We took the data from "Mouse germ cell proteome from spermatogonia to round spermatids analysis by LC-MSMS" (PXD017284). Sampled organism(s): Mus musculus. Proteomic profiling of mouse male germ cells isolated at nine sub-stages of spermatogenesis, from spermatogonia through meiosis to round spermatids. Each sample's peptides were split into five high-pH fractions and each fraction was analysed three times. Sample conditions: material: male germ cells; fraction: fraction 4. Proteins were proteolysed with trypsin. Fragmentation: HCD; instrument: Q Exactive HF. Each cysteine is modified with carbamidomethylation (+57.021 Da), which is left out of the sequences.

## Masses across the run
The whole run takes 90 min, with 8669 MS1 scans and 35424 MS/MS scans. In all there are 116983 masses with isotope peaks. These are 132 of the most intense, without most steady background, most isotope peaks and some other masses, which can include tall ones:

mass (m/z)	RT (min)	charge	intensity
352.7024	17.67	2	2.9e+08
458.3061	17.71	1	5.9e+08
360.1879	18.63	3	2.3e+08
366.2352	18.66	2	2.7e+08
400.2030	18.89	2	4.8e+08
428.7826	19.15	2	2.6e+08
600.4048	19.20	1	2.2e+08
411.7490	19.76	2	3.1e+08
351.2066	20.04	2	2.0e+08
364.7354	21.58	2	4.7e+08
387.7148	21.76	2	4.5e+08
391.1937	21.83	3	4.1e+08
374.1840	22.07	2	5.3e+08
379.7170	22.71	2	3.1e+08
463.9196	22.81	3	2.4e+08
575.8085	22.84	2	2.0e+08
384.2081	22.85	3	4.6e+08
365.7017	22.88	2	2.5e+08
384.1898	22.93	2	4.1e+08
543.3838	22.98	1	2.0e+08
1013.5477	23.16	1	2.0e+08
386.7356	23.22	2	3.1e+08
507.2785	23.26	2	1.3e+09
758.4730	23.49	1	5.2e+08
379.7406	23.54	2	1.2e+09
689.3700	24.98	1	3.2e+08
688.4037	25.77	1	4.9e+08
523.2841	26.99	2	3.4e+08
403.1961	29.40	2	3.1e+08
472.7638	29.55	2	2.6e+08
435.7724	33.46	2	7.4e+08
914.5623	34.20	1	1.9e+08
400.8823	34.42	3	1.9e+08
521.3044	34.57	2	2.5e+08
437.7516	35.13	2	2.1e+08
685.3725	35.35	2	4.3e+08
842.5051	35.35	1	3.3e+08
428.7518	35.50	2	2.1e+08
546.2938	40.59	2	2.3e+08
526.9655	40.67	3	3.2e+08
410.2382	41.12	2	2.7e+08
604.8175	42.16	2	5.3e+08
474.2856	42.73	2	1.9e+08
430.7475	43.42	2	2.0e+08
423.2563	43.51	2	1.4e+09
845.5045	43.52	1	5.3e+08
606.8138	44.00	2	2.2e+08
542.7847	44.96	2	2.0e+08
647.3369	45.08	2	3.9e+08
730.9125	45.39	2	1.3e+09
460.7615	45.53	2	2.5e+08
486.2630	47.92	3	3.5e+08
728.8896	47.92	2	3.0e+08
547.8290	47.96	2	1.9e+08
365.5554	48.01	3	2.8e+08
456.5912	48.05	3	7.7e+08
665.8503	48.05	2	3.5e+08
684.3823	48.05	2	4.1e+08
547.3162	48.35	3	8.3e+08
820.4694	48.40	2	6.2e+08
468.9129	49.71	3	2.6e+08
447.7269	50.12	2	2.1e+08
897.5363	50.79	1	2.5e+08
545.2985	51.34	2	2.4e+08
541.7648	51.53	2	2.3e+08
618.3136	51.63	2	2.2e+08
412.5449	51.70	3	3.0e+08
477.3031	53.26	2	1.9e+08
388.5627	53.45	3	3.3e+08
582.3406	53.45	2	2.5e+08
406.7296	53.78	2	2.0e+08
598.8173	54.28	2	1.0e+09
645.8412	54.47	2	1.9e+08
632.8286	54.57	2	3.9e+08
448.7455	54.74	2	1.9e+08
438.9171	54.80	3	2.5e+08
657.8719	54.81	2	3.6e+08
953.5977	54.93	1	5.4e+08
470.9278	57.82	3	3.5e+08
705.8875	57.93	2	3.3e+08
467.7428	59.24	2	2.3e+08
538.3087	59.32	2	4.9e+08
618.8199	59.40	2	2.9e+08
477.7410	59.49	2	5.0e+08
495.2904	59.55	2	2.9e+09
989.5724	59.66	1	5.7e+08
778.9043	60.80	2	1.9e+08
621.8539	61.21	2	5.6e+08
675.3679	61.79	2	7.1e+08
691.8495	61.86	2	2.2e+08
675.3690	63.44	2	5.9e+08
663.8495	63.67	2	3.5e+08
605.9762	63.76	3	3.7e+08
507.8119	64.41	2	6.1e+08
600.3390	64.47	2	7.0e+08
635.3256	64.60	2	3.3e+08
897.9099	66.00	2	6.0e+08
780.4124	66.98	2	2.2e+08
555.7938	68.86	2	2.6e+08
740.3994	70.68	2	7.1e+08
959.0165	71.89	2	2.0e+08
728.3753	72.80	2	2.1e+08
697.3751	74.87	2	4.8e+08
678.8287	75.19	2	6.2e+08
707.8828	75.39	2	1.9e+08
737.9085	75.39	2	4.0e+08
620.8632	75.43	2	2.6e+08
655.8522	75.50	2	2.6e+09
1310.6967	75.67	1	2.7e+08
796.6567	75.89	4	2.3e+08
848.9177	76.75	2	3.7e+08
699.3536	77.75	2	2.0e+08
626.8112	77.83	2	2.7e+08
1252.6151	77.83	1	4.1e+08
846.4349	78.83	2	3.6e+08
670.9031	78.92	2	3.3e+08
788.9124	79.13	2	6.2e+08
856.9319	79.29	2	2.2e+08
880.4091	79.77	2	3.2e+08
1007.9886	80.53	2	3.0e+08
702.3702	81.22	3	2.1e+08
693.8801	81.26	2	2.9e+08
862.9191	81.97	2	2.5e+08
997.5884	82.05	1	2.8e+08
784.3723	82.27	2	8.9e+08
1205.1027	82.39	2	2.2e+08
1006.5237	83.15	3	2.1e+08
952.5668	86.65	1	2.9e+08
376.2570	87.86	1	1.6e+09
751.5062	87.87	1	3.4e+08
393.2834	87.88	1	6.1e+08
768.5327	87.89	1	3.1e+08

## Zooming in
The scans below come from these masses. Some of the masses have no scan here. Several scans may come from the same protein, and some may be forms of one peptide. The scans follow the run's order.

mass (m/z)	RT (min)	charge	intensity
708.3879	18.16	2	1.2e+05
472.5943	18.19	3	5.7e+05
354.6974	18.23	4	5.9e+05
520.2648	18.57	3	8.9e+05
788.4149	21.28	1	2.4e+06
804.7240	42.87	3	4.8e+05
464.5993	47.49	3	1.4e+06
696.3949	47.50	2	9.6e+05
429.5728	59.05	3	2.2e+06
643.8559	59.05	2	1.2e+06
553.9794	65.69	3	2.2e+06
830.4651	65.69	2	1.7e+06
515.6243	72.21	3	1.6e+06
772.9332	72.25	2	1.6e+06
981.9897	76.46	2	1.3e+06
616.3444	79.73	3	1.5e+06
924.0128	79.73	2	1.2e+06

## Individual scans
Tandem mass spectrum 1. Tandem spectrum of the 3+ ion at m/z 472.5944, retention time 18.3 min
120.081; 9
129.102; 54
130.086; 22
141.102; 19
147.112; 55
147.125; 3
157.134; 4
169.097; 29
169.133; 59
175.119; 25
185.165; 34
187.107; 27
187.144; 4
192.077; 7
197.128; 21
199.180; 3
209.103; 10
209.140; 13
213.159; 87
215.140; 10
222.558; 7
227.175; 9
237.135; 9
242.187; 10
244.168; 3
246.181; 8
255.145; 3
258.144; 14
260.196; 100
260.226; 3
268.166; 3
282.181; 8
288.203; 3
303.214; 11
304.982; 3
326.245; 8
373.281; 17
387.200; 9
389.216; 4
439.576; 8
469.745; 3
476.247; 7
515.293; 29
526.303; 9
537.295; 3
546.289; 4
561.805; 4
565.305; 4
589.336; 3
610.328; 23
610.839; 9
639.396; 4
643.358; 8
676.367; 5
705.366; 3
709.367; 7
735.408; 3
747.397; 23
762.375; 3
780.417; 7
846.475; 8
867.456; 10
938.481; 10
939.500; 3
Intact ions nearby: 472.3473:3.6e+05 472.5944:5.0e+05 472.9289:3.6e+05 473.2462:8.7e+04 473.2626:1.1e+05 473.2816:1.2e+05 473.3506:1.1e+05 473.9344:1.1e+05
Candidates:
#1 VPPALASHQPDRK (confidence 0.99)
Ions assigned:
* 169.133 = a2
* 147.112 = y1
* 129.102 = y1-H2O
* 515.293 = y4
* 610.328 = y11++
* 130.086 = y1-NH3
* 197.128 = b2
* 303.214 = y2
* 938.481 = y8
* 867.456 = y7
* 282.181 = PAL internal
* 439.576 = y12+++
* 643.358 = y5
* 780.417 = y6
* 561.805 = y10++
* 469.745 = y8++

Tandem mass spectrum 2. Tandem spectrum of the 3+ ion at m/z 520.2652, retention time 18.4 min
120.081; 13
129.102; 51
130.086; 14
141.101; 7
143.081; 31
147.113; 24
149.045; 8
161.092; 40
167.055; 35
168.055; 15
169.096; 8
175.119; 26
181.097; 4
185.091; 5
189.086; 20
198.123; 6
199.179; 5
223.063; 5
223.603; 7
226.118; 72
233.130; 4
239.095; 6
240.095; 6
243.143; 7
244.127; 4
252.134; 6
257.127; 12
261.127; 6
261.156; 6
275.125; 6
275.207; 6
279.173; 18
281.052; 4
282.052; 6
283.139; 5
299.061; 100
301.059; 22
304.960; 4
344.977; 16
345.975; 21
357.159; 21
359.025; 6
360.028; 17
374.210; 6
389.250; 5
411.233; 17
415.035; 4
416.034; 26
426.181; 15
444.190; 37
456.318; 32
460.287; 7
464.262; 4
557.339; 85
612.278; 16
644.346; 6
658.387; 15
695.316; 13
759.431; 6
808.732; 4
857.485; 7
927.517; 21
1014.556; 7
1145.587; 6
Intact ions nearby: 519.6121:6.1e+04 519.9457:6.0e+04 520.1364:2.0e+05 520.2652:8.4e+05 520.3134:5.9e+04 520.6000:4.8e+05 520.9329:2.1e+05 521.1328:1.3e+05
Candidates:
#1 STPQMSPATTPANKK (confidence 0.99)
Ions assigned:
* 557.339 = y5
* 129.102 = y1-H2O
* 161.092 = a2
* 444.190 = PQMS internal
* 147.113 = y1
* 927.517 = y9
* 357.159 = PQM internal
* 189.086 = b2
* 279.173 = y5++
* 411.233 = PANK internal
* 612.278 = PQMSPA internal
* 658.387 = y6
* 130.086 = y1-NH3
* 460.287 = y4
* 1014.556 = y10
* 759.431 = y7
* 1145.587 = y11
* 275.207 = y2
* 389.250 = y3
* 283.139 = PAN internal
* 464.262 = y9++

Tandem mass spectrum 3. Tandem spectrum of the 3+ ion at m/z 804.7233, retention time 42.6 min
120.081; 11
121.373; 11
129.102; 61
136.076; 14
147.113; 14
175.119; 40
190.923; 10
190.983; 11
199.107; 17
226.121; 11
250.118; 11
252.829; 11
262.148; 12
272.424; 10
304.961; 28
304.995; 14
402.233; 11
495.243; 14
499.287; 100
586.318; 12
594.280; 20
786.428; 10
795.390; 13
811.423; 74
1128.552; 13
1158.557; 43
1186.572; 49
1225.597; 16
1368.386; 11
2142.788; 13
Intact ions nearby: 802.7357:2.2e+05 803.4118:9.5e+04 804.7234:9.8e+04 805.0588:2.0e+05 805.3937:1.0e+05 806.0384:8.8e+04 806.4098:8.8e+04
Candidates:
#1 GPSQMRPTPSFPTSEPQSPPTGK selected as M+1 (confidence 0.90)
Ions assigned:
* 499.287 = y5
* 811.423 = y8
* 129.102 = y1-H2O
* 1186.572 = b11
* 199.107 = PT internal
* 1225.597 = y12
* 147.113 = y1
* 1128.552 = y11
* 586.318 = y6
* 120.081 = immonium F
* 402.233 = y4

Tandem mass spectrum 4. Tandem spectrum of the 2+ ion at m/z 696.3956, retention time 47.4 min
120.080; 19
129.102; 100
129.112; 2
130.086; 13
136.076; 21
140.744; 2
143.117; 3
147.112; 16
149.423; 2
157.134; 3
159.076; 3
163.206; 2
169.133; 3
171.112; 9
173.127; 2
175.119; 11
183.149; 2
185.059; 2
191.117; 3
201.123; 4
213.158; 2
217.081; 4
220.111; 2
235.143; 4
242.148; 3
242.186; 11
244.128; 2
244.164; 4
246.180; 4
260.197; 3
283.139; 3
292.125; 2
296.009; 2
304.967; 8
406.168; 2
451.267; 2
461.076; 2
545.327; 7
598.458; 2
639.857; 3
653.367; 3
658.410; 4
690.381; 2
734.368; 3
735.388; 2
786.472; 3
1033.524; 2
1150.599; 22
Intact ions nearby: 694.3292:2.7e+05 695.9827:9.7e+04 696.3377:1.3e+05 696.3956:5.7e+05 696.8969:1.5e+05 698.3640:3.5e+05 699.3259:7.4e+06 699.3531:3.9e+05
Candidates:
#1 LKSNYQLGELVK (confidence 0.99)
Ions assigned:
* 129.102 = y1-H2O
* 1150.599 = y10
* 136.076 = immonium Y
* 147.112 = y1
* 130.086 = y1-NH3
* 242.186 = b2
* 545.327 = y5
* 658.410 = y6
* 246.180 = y2
* 786.472 = y7
* 639.857 = y11++
* 406.168 = NYQ internal
* 1033.524 = b9

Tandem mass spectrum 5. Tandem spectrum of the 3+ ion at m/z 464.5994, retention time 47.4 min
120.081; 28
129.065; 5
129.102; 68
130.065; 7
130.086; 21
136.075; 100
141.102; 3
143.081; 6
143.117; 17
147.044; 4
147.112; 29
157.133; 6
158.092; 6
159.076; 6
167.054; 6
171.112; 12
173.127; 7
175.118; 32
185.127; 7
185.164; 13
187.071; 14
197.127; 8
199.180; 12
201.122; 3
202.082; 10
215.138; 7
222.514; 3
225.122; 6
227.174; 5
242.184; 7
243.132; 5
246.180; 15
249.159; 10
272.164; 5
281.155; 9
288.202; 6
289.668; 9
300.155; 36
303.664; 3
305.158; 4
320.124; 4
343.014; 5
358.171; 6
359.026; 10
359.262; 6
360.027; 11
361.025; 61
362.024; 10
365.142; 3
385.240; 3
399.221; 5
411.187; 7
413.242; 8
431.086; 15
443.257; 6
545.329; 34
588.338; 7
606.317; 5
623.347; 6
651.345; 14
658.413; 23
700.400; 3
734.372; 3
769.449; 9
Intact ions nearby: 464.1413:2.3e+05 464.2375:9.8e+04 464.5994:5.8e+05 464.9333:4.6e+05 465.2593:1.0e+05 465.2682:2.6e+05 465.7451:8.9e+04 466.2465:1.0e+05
The same neutral mass as scan 4, in a different charge state and at about the same time. Shared peaks include that scan's b2, y1, y2, y5 and y6.
Candidates:
#1 LKSNYQLGELVK (confidence 0.99)
Ions assigned:
* 136.075 = immonium Y
* 129.102 = y1-H2O
* 300.155 = LGE internal
* 545.329 = y5
* 147.112 = y1
* 658.413 = y6
* 130.086 = y1-NH3
* 246.180 = y2
* 769.449 = y7-NH3
* 242.184 = b2
* 359.262 = y3
* 443.257 = b4
* 623.347 = b11++
* 399.221 = GELV internal
* 606.317 = b5
* 734.372 = b6
* 365.142 = SNY internal
* 303.664 = b5++

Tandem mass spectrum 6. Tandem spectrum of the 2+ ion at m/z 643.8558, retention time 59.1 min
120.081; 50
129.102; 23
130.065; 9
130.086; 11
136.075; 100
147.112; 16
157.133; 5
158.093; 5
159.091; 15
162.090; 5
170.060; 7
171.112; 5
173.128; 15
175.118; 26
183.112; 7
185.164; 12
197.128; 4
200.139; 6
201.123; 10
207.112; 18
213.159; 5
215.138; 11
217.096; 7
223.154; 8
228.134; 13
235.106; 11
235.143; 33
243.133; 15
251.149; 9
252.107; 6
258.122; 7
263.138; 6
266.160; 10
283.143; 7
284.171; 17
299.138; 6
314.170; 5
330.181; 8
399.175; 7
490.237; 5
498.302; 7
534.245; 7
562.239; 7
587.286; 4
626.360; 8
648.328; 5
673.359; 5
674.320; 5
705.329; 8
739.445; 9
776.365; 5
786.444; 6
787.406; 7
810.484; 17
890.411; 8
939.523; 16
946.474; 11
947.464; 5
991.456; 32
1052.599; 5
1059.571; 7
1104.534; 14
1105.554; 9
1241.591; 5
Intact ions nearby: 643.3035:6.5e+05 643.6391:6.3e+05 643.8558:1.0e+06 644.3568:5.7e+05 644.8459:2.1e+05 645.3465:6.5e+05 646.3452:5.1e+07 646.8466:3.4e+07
Candidates:
#1 FSLEALQTIHK (confidence 0.99)
Ions assigned:
* 120.081 = immonium F
* 129.102 = y1-H2O
* 207.112 = a2
* 810.484 = y7
* 284.171 = y2
* 939.523 = y8
* 147.112 = y1
* 235.106 = b2
* 130.086 = y1-NH3
* 266.160 = y2-H2O
* 739.445 = y6
* 626.360 = y5
* 330.181 = b3-H2O
* 217.096 = b2-H2O
* 498.302 = y4
* 1052.599 = y9
* 314.170 = LEA internal

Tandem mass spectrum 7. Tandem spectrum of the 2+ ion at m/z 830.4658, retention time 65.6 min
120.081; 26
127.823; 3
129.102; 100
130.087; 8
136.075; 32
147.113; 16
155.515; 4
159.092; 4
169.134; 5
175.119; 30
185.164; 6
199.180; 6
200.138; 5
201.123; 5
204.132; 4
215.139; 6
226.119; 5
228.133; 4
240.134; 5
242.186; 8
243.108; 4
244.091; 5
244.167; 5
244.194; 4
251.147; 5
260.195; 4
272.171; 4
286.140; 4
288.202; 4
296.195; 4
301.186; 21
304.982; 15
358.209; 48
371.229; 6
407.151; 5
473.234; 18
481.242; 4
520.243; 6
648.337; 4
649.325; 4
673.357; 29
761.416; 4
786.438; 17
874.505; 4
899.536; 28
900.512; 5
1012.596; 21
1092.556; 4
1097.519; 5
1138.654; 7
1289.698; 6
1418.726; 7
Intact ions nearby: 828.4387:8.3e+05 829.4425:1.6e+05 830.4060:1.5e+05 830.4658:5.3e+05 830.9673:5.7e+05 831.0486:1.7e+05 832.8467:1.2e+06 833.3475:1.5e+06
Candidates:
#1 LKENYILLSIDGPGK (confidence 0.99)
Ions assigned:
* 129.102 = y1-H2O
* 358.209 = y4
* 136.075 = immonium Y
* 673.357 = y7
* 899.536 = y9
* 301.186 = y3
* 1012.596 = y10
* 473.234 = y5
* 786.438 = y8
* 147.113 = y1
* 130.087 = y1-NH3
* 242.186 = b2
* 1418.726 = y13
* 1289.698 = y12
* 520.243 = ENYI internal
* 371.229 = b3
* 201.123 = LS internal
* 244.091 = EN internal
* 648.337 = b5
* 761.416 = b6
* 874.505 = b7
* 286.140 = IDG internal
* 204.132 = y2

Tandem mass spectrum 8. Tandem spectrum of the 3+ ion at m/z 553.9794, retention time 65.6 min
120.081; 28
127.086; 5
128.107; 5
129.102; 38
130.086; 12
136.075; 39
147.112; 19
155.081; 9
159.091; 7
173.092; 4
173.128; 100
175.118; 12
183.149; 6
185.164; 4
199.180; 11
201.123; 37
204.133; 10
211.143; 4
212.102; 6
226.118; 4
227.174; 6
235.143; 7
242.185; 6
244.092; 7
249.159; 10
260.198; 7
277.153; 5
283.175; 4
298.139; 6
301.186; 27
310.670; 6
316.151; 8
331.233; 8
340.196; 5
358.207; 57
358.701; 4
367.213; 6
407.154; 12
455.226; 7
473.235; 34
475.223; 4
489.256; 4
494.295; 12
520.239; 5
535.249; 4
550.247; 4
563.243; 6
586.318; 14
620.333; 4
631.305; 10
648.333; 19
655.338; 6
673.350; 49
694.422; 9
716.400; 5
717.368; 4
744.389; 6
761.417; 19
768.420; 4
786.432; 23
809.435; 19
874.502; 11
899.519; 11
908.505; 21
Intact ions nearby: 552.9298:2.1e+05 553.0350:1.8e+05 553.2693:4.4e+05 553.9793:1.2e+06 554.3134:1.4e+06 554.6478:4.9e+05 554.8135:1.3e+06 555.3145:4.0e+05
Same neutral mass as scan 7, at another charge and at about the same time. The peaks in common include that scan's y1, y2, y3, y4, y5, y7, y8 and y9.
Candidates:
#1 LKENYILLSIDGPGK (confidence 0.99)
Ions assigned:
* 173.128 = LS-CO internal
* 358.207 = y4
* 673.350 = y7
* 136.075 = immonium Y
* 129.102 = y1-H2O
* 201.123 = LS internal
* 473.235 = y5
* 301.186 = y3
* 786.432 = y8
* 648.333 = b5
* 147.112 = y1
* 761.417 = b6
* 586.318 = y6
* 494.295 = b8++
* 407.154 = ENY internal
* 130.086 = y1-NH3
* 199.180 = IL-CO internal
* 899.519 = y9
* 874.502 = b7
* 631.305 = b5-NH3
* 249.159 = YI-CO internal
* 204.133 = y2
* 155.081 = GP internal
* 316.151 = SID internal
* 455.226 = y5-H2O
* 244.092 = EN internal
* 298.139 = SID-H2O internal
* 227.174 = IL internal
* 744.389 = b6-NH3
* 212.102 = GPG internal
* 655.338 = y7-H2O
* 242.185 = b2
* 520.239 = ENYI internal
* 277.153 = YI internal
* 127.086 = GP-CO internal
* 340.196 = y4-H2O
* 283.175 = y3-H2O
* 535.249 = KENY internal
* 768.420 = y8-H2O

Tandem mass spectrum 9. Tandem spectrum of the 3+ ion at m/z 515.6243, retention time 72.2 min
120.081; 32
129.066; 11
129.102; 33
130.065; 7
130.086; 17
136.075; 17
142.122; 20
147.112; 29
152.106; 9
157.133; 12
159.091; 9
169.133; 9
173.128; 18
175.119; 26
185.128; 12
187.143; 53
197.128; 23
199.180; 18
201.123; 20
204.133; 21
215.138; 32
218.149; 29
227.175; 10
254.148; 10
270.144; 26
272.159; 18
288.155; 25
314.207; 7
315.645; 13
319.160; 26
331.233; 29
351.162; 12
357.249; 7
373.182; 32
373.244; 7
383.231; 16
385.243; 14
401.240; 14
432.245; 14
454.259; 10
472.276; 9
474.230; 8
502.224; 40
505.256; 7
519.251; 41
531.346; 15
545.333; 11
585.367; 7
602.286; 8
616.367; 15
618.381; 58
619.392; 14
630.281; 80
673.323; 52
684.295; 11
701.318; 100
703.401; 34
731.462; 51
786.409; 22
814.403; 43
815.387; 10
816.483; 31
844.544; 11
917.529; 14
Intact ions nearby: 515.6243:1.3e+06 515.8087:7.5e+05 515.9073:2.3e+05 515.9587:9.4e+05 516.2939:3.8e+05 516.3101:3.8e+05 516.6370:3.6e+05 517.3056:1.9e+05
Candidates:
#1 RTDEQALLSSILAK (confidence 0.99)
Ions assigned:
* 701.318 = b6
* 630.281 = b5
* 618.381 = y6
* 673.323 = a6
* 731.462 = y7
* 814.403 = b7
* 502.224 = b4
* 129.102 = y1-H2O
* 373.182 = b3
* 218.149 = y2
* 331.233 = y3
* 147.112 = y1
* 270.144 = LSS-H2O internal
* 288.155 = LSS internal
* 786.409 = a7
* 201.123 = y2-NH3
* 199.180 = LL-CO internal
* 130.086 = y1-NH3
* 531.346 = y5
* 385.243 = ALLS internal
* 401.240 = LLSS internal
* 315.645 = b5++
* 157.133 = AL-CO internal
* 351.162 = b6++
* 185.128 = AL internal
* 844.544 = y8
* 684.295 = b6-NH3
* 227.175 = LL internal
* 474.230 = a4
* 602.286 = a5
* 314.207 = y3-NH3

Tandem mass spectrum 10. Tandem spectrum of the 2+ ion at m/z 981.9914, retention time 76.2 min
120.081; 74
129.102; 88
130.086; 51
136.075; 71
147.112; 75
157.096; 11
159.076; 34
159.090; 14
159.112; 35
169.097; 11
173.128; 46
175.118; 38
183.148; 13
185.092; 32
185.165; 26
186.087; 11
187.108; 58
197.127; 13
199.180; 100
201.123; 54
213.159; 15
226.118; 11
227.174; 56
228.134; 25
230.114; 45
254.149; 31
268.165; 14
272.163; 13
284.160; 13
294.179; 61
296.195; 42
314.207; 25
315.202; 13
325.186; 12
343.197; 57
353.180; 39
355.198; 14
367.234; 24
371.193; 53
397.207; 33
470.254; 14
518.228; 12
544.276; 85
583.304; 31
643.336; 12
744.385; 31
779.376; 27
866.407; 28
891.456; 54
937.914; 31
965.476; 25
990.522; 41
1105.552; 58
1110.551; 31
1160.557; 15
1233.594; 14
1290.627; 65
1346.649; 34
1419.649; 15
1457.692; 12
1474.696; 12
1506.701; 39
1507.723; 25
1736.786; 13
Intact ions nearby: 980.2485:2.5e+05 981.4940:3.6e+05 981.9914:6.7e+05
Candidates:
#1 LPNFGSHVLTAAEMEAFK selected as M+1 (confidence 0.35)
#2 SIAVDPSTSKSADSRWQK (confidence 0.05)
#3 none of these (confidence 0.60)
Another sequence also explains some of the peaks.
Ions assigned, taking the likeliest candidate:
* 129.102 = y1-H2O
* 147.112 = y1
* 120.081 = immonium F
* 294.179 = y2
* 130.086 = y1-NH3
* 1110.551 = y10
* 183.148 = a2
* 325.186 = b3

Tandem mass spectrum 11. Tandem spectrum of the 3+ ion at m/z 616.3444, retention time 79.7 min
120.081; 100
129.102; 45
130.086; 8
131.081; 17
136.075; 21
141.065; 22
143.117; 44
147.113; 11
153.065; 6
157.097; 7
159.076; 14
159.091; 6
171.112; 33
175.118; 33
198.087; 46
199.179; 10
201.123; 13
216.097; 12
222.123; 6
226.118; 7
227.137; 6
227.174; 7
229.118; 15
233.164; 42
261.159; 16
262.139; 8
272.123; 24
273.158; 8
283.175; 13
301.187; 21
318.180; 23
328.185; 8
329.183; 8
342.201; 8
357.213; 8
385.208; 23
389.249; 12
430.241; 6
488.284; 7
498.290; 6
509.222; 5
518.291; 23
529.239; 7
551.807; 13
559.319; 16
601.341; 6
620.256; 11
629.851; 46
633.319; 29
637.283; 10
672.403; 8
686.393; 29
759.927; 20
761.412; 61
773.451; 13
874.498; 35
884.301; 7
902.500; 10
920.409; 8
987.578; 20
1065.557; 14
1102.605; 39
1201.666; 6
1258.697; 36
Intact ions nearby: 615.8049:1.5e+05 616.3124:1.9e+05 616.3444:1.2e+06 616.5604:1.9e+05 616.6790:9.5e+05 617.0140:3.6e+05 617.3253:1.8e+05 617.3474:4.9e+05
Candidates:
#1 GTGLFIGVDLIKDETLR (confidence 0.99)
Ions assigned:
* 120.081 = immonium F
* 761.412 = y6
* 198.087 = b3-H2O
* 629.851 = y11++
* 129.102 = GV-CO internal
* 143.117 = GL-CO internal
* 233.164 = LF-CO internal
* 1102.605 = y9
* 1258.697 = y11
* 874.498 = y7
* 175.118 = y1
* 171.112 = GL internal
* 633.319 = y5
* 686.393 = y12++
* 272.123 = GVD internal
* 318.180 = GLF internal
* 518.291 = y4
* 385.208 = IGVD internal
* 141.065 = b2-H2O
* 301.187 = a4
* 759.927 = y13++
* 987.578 = y8
* 131.081 = a2
* 261.159 = LF internal
* 229.118 = DL internal
* 159.076 = b2
* 551.807 = y9++
* 201.123 = DL-CO internal
* 389.249 = y3
* 216.097 = b3
* 199.179 = LI-CO internal
* 357.213 = IKD internal
* 329.183 = b4
* 342.201 = DLI internal
* 328.185 = VDL internal
* 157.097 = GV internal
* 227.174 = LI internal
* 1201.666 = y10
* 601.341 = y10++

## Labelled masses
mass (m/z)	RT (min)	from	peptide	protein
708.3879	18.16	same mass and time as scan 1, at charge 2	VPPALASHQPDRK	Pus1
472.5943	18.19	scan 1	VPPALASHQPDRK	Pus1
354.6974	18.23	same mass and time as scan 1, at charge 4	VPPALASHQPDRK	Pus1
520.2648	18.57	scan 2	STPQMSPATTPANKK	Gapvd1
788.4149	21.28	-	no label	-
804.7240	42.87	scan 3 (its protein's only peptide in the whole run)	GPSQMRPTPSFPTSEPQSPPTGK selected as M+1	Capn15 (or a close relative) (rests on one peptide)
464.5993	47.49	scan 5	LKSNYQLGELVK	Xpo7
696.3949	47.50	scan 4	LKSNYQLGELVK	Xpo7
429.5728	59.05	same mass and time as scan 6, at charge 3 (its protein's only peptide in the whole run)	FSLEALQTIHK	Stim2 (rests on one peptide)
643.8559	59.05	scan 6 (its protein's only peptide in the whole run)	FSLEALQTIHK	Stim2 (rests on one peptide)
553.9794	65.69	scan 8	LKENYILLSIDGPGK	Phykpl
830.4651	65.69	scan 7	LKENYILLSIDGPGK	Phykpl
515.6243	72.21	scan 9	RTDEQALLSSILAK	Lamtor1
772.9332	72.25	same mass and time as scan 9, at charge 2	RTDEQALLSSILAK	Lamtor1
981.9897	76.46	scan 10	LPNFGSHVLTAAEMEAFK selected as M+1 (only a guess)	Gapvd1, if the peptide is right
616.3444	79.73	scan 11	GTGLFIGVDLIKDETLR	Phykpl
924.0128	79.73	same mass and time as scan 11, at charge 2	GTGLFIGVDLIKDETLR	Phykpl

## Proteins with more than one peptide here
- Scans 7, 8 and 11: 2 peptides of 5-phosphohydroxy-L-lysine phospho-lyase (Phykpl, Q8R1K4). These scans cover residues 362-378 and 392-406 of its 467 residues.